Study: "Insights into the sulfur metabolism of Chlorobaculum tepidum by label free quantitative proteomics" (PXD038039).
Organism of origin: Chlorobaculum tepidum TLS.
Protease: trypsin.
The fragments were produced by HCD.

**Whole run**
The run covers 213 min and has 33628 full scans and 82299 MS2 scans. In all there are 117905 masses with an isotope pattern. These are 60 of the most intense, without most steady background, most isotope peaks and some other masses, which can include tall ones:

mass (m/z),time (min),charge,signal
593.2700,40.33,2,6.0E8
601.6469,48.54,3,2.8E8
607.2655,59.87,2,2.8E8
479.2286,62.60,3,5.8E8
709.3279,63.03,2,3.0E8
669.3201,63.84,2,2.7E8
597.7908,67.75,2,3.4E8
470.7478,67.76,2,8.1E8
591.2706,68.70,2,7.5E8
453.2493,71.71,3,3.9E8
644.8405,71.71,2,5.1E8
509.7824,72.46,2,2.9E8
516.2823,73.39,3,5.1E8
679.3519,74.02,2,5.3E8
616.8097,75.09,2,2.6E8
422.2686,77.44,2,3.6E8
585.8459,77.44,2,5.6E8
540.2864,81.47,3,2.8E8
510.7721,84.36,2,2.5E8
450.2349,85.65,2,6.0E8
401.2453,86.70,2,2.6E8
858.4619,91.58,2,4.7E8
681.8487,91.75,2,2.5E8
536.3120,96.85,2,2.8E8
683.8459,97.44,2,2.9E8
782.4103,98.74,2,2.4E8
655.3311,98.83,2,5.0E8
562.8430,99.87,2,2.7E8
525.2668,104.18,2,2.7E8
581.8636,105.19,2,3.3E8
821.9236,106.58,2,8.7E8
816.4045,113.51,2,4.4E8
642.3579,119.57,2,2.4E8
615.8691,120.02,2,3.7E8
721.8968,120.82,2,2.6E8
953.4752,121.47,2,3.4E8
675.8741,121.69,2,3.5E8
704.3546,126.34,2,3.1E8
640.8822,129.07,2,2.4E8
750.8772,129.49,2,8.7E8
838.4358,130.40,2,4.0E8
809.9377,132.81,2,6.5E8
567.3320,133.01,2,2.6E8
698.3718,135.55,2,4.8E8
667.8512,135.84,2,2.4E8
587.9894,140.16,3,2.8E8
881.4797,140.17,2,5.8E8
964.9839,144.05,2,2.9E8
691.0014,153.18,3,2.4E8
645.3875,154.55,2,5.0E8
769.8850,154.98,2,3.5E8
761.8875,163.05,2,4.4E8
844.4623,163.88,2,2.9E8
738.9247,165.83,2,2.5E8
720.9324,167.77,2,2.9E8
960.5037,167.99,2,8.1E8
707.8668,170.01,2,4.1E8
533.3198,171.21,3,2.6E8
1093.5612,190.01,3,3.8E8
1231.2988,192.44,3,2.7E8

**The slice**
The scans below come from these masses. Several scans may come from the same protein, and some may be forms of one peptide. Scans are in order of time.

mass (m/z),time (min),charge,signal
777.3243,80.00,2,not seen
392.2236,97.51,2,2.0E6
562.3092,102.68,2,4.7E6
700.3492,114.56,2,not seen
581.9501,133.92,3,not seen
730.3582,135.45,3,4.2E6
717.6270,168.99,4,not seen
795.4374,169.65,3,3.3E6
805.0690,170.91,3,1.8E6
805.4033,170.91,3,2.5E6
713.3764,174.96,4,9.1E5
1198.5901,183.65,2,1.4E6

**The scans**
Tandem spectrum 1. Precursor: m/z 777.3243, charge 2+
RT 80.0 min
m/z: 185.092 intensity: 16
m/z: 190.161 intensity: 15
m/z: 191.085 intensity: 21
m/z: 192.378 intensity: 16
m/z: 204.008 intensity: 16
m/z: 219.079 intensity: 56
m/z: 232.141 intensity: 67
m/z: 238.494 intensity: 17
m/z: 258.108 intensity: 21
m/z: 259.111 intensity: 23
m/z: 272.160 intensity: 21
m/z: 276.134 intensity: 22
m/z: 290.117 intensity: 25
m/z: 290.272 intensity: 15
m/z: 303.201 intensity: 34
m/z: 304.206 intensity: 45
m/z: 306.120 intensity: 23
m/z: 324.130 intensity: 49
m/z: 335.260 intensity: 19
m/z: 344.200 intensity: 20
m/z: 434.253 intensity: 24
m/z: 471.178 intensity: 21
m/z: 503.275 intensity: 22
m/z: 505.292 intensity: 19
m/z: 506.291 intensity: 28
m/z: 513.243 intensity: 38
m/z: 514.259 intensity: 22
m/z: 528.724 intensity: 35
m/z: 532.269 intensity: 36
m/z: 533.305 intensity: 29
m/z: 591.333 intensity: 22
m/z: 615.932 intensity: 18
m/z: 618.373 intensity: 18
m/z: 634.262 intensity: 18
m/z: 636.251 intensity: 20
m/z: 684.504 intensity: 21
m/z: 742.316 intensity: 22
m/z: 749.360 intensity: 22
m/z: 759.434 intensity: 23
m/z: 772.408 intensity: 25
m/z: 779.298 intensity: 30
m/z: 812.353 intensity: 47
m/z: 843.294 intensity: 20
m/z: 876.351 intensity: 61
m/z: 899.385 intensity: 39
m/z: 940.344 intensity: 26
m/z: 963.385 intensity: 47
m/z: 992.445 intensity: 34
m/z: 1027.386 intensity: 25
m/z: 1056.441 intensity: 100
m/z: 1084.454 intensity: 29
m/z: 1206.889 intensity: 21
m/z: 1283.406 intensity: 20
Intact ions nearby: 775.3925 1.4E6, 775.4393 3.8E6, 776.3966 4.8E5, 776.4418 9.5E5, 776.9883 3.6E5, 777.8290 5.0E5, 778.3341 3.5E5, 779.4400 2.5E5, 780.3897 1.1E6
Peak labels: none
Proposed sequence: no reliable match

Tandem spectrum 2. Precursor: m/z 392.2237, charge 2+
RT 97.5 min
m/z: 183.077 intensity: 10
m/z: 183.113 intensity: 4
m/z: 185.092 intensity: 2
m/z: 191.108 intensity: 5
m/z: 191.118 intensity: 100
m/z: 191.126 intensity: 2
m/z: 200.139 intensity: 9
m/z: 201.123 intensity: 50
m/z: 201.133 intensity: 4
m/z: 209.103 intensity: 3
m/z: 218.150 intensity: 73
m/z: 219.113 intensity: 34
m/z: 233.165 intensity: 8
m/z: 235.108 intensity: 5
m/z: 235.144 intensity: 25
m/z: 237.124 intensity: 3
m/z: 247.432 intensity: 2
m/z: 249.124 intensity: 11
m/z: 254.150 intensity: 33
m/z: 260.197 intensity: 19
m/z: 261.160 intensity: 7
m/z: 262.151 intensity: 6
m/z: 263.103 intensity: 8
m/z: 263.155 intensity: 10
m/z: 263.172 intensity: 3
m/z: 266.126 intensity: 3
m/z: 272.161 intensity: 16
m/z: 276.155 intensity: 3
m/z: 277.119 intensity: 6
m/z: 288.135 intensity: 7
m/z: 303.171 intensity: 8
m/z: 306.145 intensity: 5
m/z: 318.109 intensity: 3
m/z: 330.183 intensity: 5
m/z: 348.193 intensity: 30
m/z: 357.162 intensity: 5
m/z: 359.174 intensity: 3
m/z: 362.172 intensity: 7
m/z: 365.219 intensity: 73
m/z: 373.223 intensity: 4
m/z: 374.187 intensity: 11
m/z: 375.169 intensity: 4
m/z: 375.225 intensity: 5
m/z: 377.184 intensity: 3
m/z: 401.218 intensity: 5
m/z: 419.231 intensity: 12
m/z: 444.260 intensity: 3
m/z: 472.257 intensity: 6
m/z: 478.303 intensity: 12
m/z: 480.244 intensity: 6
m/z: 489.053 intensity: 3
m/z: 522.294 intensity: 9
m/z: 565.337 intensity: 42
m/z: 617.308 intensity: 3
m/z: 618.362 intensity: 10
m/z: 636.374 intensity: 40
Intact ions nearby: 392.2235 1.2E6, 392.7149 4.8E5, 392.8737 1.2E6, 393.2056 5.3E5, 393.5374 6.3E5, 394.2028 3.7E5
Peak labels: [(191.118, "a2+"), (200.139, "y2-H2O+"), (201.123, "y2-NH3+"), (218.150, "y2+"), (219.113, "b2+"), (233.165, "internal-IF-CO"), (254.150, "internal-ASI-H2O"), (261.160, "internal-IF"), (272.161, "internal-ASI"), (288.135, "b3-H2O+"), (306.145, "b3+"), (348.193, "y3-NH3+"), (365.219, "y3+"), (401.218, "b4-H2O+"), (419.231, "b4+"), (478.303, "y4+"), (565.337, "y5+"), (618.362, "y6-H2O+"), (636.374, "y6+")]
Proposed sequence: FASIFAK
Conf.: high
Lower-ranked matches: -
From: Cobalt chelatase CbiK, putative (CT0389, Q8KFD8)

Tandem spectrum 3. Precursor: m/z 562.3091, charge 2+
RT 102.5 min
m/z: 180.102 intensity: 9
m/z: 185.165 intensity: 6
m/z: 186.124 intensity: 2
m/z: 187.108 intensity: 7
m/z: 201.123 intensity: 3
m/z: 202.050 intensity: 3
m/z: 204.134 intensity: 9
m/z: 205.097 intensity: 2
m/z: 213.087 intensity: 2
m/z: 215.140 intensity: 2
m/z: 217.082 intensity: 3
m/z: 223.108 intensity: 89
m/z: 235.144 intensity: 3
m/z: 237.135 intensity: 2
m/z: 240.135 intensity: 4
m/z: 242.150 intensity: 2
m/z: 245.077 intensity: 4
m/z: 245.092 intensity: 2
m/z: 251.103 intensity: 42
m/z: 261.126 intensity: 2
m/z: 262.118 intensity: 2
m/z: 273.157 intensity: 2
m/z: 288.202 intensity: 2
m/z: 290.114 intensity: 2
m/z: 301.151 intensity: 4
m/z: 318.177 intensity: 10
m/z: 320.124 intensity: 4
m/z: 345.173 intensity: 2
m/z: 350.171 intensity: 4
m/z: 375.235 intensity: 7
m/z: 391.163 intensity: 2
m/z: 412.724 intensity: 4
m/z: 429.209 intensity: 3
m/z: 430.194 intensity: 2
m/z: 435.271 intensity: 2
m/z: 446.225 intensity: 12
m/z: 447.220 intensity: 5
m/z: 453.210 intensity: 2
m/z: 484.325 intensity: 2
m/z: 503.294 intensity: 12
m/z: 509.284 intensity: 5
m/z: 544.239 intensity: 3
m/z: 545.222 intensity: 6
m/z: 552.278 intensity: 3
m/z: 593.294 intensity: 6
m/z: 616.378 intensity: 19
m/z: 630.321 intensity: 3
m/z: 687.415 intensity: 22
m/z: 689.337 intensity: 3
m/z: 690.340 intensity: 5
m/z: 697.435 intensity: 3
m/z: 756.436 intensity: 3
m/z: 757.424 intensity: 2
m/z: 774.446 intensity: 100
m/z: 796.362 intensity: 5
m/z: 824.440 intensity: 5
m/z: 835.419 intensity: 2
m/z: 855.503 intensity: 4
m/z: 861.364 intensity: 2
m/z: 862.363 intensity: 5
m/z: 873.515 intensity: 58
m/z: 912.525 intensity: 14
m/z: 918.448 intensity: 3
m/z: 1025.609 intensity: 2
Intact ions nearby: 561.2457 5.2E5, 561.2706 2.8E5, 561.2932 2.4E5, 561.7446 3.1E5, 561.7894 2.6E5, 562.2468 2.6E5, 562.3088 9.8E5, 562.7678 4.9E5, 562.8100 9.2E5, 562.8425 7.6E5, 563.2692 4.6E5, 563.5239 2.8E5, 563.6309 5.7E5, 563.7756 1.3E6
Peak labels: [(187.108, "internal-VS"), (201.123, "internal-SI"), (223.108, "a2+"), (242.150, "internal-LQ"), (251.103, "b2+"), (288.202, "y2+"), (350.171, "b3+"), (375.235, "y3+"), (503.294, "y4+"), (616.378, "y5+"), (687.415, "y6+"), (756.436, "y7-H2O+"), (757.424, "y7-NH3+"), (774.446, "y7+"), (855.503, "y8-H2O+"), (873.515, "y8+")]
Proposed sequence: SYVSALQSIR
Conf.: high
Lower-ranked matches: -
From: Cobalt chelatase CbiK, putative (CT0389, Q8KFD8)
Probable second peptide in the scan: VLGSAVNPVLR (2+, m/z 562.84): y4+ 484.325, y6+ 697.435, y9+ 912.525, y10+ 1025.609

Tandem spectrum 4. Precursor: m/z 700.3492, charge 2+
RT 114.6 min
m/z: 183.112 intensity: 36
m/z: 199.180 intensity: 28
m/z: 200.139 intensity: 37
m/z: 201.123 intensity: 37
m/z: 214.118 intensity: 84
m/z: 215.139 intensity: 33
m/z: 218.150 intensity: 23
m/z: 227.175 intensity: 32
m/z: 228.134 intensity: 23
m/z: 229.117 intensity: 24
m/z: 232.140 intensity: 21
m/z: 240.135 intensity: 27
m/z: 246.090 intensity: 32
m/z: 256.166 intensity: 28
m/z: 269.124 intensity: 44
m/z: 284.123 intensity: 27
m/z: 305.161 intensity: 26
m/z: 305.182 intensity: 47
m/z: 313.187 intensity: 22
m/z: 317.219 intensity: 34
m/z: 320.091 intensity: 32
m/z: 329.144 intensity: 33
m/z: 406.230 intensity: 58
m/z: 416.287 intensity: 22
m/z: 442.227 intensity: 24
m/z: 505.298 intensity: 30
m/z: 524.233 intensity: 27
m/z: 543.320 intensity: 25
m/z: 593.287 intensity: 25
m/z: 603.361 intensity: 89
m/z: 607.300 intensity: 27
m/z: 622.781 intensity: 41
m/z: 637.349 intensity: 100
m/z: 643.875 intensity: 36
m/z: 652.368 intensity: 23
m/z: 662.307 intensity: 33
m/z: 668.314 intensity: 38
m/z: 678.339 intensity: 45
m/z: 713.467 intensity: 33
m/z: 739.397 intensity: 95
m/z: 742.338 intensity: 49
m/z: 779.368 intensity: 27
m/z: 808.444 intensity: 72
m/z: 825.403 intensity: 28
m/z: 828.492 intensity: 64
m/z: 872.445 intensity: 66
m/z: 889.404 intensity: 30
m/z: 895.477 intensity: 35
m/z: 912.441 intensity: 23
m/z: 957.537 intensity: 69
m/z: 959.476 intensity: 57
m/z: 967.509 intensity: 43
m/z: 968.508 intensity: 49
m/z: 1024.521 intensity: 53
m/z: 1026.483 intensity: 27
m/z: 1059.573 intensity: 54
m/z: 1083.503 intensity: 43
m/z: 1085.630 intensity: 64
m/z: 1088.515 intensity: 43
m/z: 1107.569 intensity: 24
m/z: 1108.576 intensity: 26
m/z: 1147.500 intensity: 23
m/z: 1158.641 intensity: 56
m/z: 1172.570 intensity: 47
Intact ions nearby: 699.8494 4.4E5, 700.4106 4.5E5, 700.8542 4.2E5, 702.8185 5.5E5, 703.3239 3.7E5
Peak labels: none
Proposed sequence: no reliable match
Part of the spectrum fits: INGM[Oxidation]DISFVTSAK (2+, m/z 699.85): y2+ 218.150, b2+ 228.134, y3+ 305.182, y4+ 406.230, y5+ 505.298, y6+ 652.368, y7+ 739.397, y9+ 967.509

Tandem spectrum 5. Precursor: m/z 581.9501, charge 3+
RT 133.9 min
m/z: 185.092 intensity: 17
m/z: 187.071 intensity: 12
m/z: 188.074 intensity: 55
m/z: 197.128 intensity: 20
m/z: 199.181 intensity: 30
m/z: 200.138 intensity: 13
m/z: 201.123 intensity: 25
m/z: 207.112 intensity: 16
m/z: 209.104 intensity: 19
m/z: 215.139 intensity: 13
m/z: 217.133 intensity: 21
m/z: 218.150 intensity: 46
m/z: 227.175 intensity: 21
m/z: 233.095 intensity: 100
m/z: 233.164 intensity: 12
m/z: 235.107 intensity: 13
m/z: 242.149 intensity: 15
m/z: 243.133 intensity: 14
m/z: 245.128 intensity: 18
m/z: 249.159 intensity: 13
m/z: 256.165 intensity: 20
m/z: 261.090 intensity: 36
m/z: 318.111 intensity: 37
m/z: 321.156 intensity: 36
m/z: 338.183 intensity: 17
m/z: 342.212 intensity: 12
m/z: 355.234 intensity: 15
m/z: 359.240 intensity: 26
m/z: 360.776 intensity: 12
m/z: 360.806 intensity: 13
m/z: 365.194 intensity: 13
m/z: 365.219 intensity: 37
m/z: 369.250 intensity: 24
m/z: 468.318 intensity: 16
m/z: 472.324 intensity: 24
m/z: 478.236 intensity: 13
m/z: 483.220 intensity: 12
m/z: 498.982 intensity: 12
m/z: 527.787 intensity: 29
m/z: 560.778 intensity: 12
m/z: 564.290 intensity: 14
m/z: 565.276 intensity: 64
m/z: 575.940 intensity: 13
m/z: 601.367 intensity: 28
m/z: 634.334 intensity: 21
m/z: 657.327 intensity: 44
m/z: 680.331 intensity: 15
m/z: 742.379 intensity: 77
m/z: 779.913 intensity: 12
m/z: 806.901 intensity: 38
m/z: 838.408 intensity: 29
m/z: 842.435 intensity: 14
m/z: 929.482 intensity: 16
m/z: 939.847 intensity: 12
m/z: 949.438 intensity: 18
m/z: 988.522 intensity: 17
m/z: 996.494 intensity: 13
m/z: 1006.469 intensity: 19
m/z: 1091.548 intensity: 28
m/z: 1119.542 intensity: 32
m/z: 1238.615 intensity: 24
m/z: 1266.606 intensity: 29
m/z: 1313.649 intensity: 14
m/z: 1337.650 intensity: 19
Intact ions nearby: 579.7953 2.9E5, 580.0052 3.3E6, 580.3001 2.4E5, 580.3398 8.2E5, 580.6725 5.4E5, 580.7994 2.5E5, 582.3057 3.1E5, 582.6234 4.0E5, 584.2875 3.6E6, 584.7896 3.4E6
Peak labels: [(200.138, "y2-H2O+"), (201.123, "y2-NH3+"), (218.150, "y2+"), (233.095, "a2+"), (261.090, "b2+"), (318.111, "b3+"), (365.219, "y3+"), (527.787, "y9++"), (657.327, "y12++"), (742.379, "y14++"), (806.901, "y15++"), (1238.615, "y11-H2O+"), (1313.649, "y12+")]
Proposed sequence: MEGLGSDDRFASIFAK
Conf.: fairly high
Lower-ranked matches: -
From: Cobalt chelatase CbiK, putative (CT0389, Q8KFD8)

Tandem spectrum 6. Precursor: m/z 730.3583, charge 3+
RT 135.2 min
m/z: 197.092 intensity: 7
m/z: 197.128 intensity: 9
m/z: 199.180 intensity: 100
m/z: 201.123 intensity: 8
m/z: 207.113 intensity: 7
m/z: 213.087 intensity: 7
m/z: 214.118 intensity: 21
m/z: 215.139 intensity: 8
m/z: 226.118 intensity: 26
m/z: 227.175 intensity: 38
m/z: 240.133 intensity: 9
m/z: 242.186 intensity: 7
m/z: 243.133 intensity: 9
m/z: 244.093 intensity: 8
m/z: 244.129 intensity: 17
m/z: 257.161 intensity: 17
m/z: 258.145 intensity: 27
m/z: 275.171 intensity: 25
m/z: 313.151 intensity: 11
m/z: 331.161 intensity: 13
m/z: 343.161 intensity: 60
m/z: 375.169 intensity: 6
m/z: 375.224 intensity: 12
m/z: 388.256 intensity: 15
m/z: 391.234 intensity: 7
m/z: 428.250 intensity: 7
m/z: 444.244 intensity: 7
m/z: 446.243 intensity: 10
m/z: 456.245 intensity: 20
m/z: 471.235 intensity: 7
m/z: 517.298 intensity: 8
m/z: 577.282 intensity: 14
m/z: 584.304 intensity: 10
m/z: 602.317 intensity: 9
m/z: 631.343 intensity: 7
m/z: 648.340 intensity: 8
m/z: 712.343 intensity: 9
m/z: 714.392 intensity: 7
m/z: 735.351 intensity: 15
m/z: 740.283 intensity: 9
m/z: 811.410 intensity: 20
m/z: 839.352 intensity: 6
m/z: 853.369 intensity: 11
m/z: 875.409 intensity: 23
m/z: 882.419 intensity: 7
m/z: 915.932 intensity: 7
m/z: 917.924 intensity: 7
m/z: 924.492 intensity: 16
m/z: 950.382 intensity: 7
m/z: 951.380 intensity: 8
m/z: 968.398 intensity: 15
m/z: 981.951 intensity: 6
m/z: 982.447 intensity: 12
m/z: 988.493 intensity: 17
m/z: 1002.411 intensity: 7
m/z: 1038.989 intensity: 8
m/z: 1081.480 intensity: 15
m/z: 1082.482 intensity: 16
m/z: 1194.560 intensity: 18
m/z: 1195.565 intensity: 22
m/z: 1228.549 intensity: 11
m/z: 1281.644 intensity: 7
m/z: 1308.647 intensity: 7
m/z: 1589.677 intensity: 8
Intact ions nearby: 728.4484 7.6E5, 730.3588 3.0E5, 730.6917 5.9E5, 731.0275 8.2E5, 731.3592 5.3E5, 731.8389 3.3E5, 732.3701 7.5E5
Peak labels: [(199.180, "a2+"), (227.175, "b2+"), (313.151, "internal-SDK-H2O"), (331.161, "internal-SDK"), (375.224, "y3+"), (444.244, "internal-SDKI"), (577.282, "y5+"), (735.351, "y7+"), (882.419, "y8+"), (981.951, "y18++"), (982.447, "y18++ isotope"), (1194.560, "b11+"), (1195.565, "b11+ isotope")]
Proposed sequence: ILETAEDHGIDLFSASDKID
Conf.: fairly high
Lower-ranked matches: -
From: Cobalt chelatase CbiK, putative (CT0389, Q8KFD8)

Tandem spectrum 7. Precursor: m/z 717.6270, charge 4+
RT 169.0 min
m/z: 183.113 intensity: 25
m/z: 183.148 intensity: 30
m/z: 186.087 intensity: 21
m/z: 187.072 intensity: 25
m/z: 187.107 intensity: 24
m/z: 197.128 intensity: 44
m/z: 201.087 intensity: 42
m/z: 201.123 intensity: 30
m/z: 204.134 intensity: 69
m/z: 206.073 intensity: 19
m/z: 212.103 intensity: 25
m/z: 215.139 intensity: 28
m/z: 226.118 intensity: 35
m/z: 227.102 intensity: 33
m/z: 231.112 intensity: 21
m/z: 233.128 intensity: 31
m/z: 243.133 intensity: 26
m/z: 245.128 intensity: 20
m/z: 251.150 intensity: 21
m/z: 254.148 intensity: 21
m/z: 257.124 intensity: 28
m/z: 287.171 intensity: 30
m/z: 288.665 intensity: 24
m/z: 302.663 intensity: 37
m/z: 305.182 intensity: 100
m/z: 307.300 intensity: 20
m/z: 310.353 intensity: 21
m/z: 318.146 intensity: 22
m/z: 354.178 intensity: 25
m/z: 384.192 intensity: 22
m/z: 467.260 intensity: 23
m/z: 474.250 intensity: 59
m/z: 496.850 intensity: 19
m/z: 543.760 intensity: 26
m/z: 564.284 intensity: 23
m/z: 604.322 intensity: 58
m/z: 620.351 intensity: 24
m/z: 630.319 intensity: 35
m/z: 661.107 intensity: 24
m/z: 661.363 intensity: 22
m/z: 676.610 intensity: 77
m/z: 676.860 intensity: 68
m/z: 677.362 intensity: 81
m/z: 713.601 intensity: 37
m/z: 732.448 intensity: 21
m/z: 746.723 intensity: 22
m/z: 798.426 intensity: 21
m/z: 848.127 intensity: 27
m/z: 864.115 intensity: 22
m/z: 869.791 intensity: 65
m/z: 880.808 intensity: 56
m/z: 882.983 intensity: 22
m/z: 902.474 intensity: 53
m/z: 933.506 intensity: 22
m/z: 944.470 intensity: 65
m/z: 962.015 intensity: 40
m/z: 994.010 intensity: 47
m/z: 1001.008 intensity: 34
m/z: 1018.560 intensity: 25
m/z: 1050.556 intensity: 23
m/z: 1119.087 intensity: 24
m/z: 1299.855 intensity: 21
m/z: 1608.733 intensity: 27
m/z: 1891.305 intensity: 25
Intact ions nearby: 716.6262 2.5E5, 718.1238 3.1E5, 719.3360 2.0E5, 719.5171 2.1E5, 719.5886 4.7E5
Peak labels: [(187.107, "y2-NH3+"), (204.134, "y2+"), (226.118, "internal-PGA"), (233.128, "a2+"), (254.148, "internal-PGV"), (257.124, "internal-GAQ"), (287.171, "y3-H2O+"), (302.663, "y6++"), (305.182, "y3+"), (318.146, "b3+"), (354.178, "internal-PGAQ"), (384.192, "b7++"), (467.260, "internal-PGAQI"), (604.322, "y6+"), (630.319, "b6+"), (676.610, "y26++++"), (676.860, "y26++++ isotope"), (882.983, "y17-H2O++"), (962.015, "y19-CH4SO++"), (994.010, "y19++"), (1050.556, "y20++"), (1119.087, "y21++")]
Proposed sequence: YPGAQIHIGM[Oxidation]IEGRPGVEEIVAEVTGK at M+1
Conf.: medium
Lower-ranked matches: YPGAQIHIGMIEGRP[Oxidation]GVEEIVAEVTGK at M+1 (very low)
From: Cobalt chelatase CbiK, putative (CT0389, Q8KFD8)

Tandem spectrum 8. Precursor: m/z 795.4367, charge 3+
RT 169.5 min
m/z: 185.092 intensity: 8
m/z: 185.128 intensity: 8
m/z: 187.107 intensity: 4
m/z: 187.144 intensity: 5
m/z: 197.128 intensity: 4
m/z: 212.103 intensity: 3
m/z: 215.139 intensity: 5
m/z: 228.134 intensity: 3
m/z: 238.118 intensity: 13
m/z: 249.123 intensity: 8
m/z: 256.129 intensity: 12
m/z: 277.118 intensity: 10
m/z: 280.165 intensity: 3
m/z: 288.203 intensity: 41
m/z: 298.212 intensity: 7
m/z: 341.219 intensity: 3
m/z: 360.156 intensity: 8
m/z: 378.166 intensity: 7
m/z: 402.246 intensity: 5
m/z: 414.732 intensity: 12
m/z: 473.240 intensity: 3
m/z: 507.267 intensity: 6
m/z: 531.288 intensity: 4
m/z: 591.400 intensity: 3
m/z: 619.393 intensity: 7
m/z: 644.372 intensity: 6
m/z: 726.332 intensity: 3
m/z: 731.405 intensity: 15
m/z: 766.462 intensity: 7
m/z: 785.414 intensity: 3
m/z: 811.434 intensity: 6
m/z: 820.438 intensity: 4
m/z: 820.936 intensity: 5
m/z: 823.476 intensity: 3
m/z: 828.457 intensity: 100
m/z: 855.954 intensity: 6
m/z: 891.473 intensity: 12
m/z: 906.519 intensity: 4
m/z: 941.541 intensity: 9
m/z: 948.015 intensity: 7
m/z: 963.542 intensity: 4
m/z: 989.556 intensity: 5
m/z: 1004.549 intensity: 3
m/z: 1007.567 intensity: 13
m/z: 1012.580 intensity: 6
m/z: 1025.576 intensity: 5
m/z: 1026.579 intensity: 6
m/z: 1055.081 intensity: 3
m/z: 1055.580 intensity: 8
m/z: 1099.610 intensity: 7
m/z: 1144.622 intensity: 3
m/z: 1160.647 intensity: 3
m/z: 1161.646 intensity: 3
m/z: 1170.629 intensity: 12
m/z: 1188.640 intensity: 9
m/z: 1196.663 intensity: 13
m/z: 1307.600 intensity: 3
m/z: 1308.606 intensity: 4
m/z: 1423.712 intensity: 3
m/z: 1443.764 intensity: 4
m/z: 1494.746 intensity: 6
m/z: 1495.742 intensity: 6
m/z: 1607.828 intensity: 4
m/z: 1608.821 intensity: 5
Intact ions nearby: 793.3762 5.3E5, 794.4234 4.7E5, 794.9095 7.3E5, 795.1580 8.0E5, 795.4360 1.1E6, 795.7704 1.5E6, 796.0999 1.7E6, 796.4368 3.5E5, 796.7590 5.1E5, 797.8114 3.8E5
Peak labels: [(185.092, "internal-PS"), (185.128, "b2+"), (228.134, "internal-NI"), (238.118, "internal-PSA-H2O"), (256.129, "internal-PSA"), (288.203, "y2+"), (298.212, "b3+"), (402.246, "y3+"), (414.732, "y7++"), (531.288, "y4+"), (591.400, "a6+"), (619.393, "b6+"), (644.372, "y5+"), (731.405, "y6+"), (766.462, "b7+"), (811.434, "y7-NH3+"), (823.476, "b8+"), (828.457, "y7+"), (906.519, "b9-H2O+"), (941.541, "y8+"), (1007.567, "b10-H2O+"), (1012.580, "y9+"), (1025.576, "b10+"), (1026.579, "b10+ isotope"), (1099.610, "y10+"), (1160.647, "a11+"), (1161.646, "a11+ isotope"), (1170.629, "b11-H2O+"), (1188.640, "b11+"), (1196.663, "y11+"), (1443.764, "b14+")]
Proposed sequence: AILLAHFGTTYPSALPSLENIR
Conf.: high
Lower-ranked matches: -
From: Cobalt chelatase CbiK, putative (CT0389, Q8KFD8)

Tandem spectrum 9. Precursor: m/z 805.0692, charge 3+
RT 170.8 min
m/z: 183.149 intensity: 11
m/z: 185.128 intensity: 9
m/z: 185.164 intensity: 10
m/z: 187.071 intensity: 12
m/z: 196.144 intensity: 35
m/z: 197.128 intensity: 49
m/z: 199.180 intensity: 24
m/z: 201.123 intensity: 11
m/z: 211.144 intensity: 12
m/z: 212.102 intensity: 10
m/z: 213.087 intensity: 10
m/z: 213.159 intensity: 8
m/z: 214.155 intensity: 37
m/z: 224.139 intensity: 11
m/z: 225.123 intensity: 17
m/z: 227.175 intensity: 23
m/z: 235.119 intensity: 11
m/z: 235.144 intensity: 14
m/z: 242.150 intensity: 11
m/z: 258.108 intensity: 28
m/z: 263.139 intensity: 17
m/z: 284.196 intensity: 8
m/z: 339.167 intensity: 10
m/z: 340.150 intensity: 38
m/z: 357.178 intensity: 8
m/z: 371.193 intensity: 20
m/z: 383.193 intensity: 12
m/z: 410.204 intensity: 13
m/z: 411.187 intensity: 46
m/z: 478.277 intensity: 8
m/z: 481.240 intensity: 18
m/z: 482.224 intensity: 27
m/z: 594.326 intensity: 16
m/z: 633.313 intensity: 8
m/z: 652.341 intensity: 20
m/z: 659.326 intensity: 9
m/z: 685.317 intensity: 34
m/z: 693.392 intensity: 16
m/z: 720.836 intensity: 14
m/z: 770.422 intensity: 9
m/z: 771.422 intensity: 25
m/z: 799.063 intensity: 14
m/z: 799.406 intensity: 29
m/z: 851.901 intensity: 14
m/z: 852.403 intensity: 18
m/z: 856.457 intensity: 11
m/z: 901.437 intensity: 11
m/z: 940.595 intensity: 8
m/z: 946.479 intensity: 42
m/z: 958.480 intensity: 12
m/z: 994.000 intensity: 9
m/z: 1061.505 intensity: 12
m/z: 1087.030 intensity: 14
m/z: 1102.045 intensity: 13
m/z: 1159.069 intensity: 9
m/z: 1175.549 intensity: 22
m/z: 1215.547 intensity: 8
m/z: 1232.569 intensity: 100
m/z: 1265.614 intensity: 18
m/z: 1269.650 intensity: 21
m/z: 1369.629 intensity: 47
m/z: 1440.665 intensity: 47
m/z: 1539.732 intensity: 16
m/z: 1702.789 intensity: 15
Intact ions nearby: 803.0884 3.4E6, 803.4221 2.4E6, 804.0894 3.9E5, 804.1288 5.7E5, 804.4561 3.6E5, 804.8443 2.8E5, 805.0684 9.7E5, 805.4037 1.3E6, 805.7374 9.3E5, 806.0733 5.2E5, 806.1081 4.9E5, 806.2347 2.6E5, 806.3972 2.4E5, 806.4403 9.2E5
Peak labels: [(185.128, "internal-AL"), (185.164, "internal-LV-CO"), (187.071, "internal-DA"), (213.159, "internal-LV"), (214.155, "a2+"), (224.139, "b2-H2O+"), (225.123, "b2-NH3+"), (235.144, "internal-VY-CO"), (242.150, "b2+"), (258.108, "internal-DAA"), (263.139, "internal-VY"), (284.196, "internal-ALV"), (339.167, "b3-H2O+"), (340.150, "b3-NH3+"), (357.178, "b3+"), (371.193, "internal-LDAA"), (410.204, "b4-H2O+"), (411.187, "b4-NH3+"), (478.277, "y4+"), (481.240, "b5-H2O+"), (482.224, "b5-NH3+"), (594.326, "b6-H2O+"), (652.341, "y6+"), (685.317, "y12++"), (693.392, "b7-H2O+"), (720.836, "y13++"), (799.063, "precursor-H2O+++"), (799.406, "y7+"), (851.901, "y15++"), (852.403, "y15++ isotope"), (856.457, "b8-H2O+"), (901.437, "y16++"), (946.479, "y8+"), (1061.505, "y9+"), (1175.549, "y10+"), (1215.547, "y11-NH3+"), (1232.569, "y11+"), (1369.629, "y12+"), (1440.665, "y13+"), (1539.732, "y14+"), (1702.789, "y15+")]
Proposed sequence: QLDAALVYVAHGNDFFSSGVFR
Conf.: high
Lower-ranked matches: -
From: Cobalt chelatase CbiK, putative (CT0389, Q8KFD8)

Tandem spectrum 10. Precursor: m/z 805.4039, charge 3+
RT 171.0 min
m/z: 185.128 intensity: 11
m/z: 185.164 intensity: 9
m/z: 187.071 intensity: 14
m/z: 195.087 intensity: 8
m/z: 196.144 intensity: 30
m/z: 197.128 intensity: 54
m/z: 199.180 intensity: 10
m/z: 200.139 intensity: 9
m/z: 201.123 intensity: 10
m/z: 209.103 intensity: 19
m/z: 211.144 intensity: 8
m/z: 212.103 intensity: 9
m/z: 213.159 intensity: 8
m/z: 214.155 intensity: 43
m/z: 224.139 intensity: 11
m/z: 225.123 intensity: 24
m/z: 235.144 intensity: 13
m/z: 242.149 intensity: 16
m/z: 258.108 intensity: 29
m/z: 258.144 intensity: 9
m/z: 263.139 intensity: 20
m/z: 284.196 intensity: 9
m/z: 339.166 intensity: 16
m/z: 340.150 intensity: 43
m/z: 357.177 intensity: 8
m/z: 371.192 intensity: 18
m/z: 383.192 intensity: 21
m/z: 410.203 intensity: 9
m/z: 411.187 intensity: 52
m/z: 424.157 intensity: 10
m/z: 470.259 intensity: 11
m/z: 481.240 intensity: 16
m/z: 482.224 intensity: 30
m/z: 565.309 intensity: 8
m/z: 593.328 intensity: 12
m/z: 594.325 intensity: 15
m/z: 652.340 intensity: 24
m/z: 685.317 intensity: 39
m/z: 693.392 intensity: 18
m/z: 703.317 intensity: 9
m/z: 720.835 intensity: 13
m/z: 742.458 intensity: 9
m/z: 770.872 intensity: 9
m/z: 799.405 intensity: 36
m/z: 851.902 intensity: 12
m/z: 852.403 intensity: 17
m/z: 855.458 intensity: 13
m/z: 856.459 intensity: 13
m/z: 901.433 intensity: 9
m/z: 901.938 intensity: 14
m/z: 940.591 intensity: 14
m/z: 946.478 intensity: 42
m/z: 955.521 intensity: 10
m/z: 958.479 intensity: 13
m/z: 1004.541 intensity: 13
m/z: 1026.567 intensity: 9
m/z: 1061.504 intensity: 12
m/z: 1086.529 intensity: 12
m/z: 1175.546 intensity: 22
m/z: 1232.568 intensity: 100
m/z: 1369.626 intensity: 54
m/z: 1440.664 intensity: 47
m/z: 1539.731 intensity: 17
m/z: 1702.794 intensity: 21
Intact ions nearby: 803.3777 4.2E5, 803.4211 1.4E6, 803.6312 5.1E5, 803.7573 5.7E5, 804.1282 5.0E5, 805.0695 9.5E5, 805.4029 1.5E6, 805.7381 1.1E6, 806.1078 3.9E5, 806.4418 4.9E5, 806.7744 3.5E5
Peak labels: [(185.128, "internal-AL"), (185.164, "internal-LV-CO"), (187.071, "internal-DA"), (195.087, "internal-HG"), (209.103, "internal-AH"), (213.159, "internal-LV"), (214.155, "a2+"), (224.139, "b2-H2O+"), (225.123, "b2-NH3+"), (235.144, "internal-VY-CO"), (242.149, "b2+"), (258.108, "internal-DAA"), (263.139, "internal-VY"), (284.196, "internal-ALV"), (339.166, "b3-H2O+"), (340.150, "b3-NH3+"), (357.177, "b3+"), (371.192, "internal-LDAA"), (410.203, "b4-H2O+"), (411.187, "b4-NH3+"), (424.157, "internal-HGND"), (481.240, "b5-H2O+"), (482.224, "b5-NH3+"), (565.309, "y5+"), (594.325, "b6-H2O+"), (652.340, "y6+"), (685.317, "y12++"), (693.392, "b7-H2O+"), (720.835, "y13++"), (799.405, "y7+"), (851.902, "y15++"), (852.403, "y15++ isotope"), (856.459, "b8-H2O+"), (901.433, "y16++"), (901.938, "y16++ isotope"), (946.478, "y8+"), (955.521, "b9-H2O+"), (1026.567, "b10-H2O+"), (1061.504, "y9+"), (1086.529, "y20++"), (1175.546, "y10+"), (1232.568, "y11+"), (1369.626, "y12+"), (1440.664, "y13+"), (1539.731, "y14+"), (1702.794, "y15+")]
Proposed sequence: QLDAALVYVAHGNDFFSSGVFR at M+1
Conf.: high
Lower-ranked matches: -
From: Cobalt chelatase CbiK, putative (CT0389, Q8KFD8)

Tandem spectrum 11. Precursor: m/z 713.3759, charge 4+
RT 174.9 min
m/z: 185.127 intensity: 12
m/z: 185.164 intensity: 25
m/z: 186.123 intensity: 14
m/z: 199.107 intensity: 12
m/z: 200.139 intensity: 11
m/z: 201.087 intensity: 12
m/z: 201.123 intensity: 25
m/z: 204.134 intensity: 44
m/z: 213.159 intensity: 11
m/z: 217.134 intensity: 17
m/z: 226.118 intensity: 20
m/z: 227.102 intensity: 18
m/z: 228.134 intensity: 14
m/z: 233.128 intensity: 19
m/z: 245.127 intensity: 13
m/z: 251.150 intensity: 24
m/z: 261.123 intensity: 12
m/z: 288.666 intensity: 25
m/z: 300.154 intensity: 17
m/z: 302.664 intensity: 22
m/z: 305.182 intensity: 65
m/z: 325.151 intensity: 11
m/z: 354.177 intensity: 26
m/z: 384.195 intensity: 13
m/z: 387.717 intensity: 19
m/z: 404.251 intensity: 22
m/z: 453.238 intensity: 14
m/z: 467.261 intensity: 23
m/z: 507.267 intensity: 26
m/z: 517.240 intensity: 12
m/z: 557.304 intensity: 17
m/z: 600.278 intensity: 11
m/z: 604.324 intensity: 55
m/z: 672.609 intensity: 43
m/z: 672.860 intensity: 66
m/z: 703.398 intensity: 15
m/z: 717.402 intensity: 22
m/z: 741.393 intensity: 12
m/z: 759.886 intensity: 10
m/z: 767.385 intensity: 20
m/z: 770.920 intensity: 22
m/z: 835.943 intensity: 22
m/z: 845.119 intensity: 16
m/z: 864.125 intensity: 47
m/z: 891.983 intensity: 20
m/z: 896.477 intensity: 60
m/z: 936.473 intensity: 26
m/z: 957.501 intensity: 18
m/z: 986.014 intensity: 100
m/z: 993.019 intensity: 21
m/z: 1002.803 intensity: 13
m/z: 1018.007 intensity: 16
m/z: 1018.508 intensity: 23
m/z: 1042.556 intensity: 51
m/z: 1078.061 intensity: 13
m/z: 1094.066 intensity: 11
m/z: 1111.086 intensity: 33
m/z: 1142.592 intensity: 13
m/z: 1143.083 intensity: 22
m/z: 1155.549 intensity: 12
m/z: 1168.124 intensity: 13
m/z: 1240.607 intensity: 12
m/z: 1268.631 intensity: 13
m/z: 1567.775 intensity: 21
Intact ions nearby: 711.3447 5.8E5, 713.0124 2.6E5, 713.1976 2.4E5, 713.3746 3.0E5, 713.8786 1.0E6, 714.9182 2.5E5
Peak labels: [(185.164, "internal-IV-CO"), (186.123, "y2-H2O+"), (201.087, "internal-AE"), (201.123, "internal-VT"), (204.134, "y2+"), (213.159, "internal-IV"), (226.118, "internal-PGA"), (233.128, "a2+"), (251.150, "internal-IH"), (261.123, "b2+"), (300.154, "internal-IEG"), (305.182, "y3+"), (354.177, "internal-PGAQ"), (384.195, "b7++"), (404.251, "y4+"), (467.261, "internal-PGAQI"), (517.240, "b5+"), (604.324, "y6+"), (672.609, "y26++++"), (672.860, "y26++++ isotope"), (703.398, "y7+"), (767.385, "b7+"), (770.920, "y15++"), (845.119, "y24+++"), (864.125, "y25+++"), (891.983, "y17++"), (896.477, "y26+++"), (957.501, "y18++"), (986.014, "y19++"), (1018.007, "b19++"), (1018.508, "b19++ isotope"), (1042.556, "y20++"), (1111.086, "y21++")]
Proposed sequence: YPGAQIHIGMIEGRPGVEEIVAEVTGK
Conf.: high
Lower-ranked matches: -
From: Cobalt chelatase CbiK, putative (CT0389, Q8KFD8)

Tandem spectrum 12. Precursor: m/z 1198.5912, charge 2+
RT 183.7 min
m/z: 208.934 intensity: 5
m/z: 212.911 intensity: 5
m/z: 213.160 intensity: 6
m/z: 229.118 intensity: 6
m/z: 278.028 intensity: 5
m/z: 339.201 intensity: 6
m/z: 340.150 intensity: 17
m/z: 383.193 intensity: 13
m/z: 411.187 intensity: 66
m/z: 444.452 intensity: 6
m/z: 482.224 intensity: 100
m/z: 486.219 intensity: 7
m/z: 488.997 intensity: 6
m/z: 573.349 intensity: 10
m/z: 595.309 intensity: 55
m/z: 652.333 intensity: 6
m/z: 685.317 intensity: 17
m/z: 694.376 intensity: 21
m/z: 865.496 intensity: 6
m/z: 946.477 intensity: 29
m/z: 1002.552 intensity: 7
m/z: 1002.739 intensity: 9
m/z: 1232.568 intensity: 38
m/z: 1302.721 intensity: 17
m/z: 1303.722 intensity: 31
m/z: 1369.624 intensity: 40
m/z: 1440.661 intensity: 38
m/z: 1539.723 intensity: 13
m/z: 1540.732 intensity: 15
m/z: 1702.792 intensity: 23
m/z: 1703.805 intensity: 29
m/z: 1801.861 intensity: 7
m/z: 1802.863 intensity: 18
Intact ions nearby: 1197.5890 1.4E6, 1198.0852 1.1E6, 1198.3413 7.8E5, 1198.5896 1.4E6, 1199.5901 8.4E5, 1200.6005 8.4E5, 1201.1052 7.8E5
Against scan 9, this peptide measures about 17.02 Da lighter. The peaks in common include that scan's y8+, y11+, y12+, y12++, y13+, y14+ and y15+. Shifted by that mass: that scan's b3+ to 340.150.
Peak labels: [(213.160, "internal-LV"), (229.118, "internal-LD"), (340.150, "b3+"), (383.193, "a4+"), (411.187, "b4+"), (482.224, "b5+"), (595.309, "b6+"), (685.317, "y12++"), (694.376, "b7+"), (946.477, "y8+"), (1232.568, "y11+"), (1369.624, "y12+"), (1440.661, "y13+"), (1539.723, "y14+"), (1540.732, "y14+ isotope"), (1702.792, "y15+"), (1703.805, "y15+ isotope"), (1801.861, "y16+")]
Proposed sequence: [Gln->pyro-Glu]-QLDAALVYVAHGNDFFSSGVFR
Conf.: high
Lower-ranked matches: -
From: Cobalt chelatase CbiK, putative (CT0389, Q8KFD8)

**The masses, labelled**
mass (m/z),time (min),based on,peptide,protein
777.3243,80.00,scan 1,no label,-
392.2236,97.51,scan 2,FASIFAK,"Cobalt chelatase CbiK, putative (Q8KFD8)"
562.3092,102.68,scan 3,SYVSALQSIR,"Cobalt chelatase CbiK, putative (Q8KFD8)"
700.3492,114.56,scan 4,no label,-
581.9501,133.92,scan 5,MEGLGSDDRFASIFAK,"Cobalt chelatase CbiK, putative (Q8KFD8)"
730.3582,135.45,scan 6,ILETAEDHGIDLFSASDKID,"Cobalt chelatase CbiK, putative (Q8KFD8)"
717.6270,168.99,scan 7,YPGAQIHIGM[Oxidation]IEGRPGVEEIVAEVTGK at M+1 (site uncertain),"Cobalt chelatase CbiK, putative (Q8KFD8)"
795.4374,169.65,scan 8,AILLAHFGTTYPSALPSLENIR,"Cobalt chelatase CbiK, putative (Q8KFD8)"
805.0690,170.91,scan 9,QLDAALVYVAHGNDFFSSGVFR,"Cobalt chelatase CbiK, putative (Q8KFD8)"
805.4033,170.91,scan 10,QLDAALVYVAHGNDFFSSGVFR at M+1,"Cobalt chelatase CbiK, putative (Q8KFD8)"
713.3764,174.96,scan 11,YPGAQIHIGMIEGRPGVEEIVAEVTGK,"Cobalt chelatase CbiK, putative (Q8KFD8)"
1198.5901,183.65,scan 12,[Gln->pyro-Glu]-QLDAALVYVAHGNDFFSSGVFR,"Cobalt chelatase CbiK, putative (Q8KFD8)"

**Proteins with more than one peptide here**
- Scans 2, 3, 5, 6, 7, 8, 9, 10, 11 and 12: 7 peptides of Cobalt chelatase CbiK, putative (CT0389, Q8KFD8). These scans cover residues 14-35, 118-127, 175-196, 206-232, 277-292 and 294-313 of its 313 residues.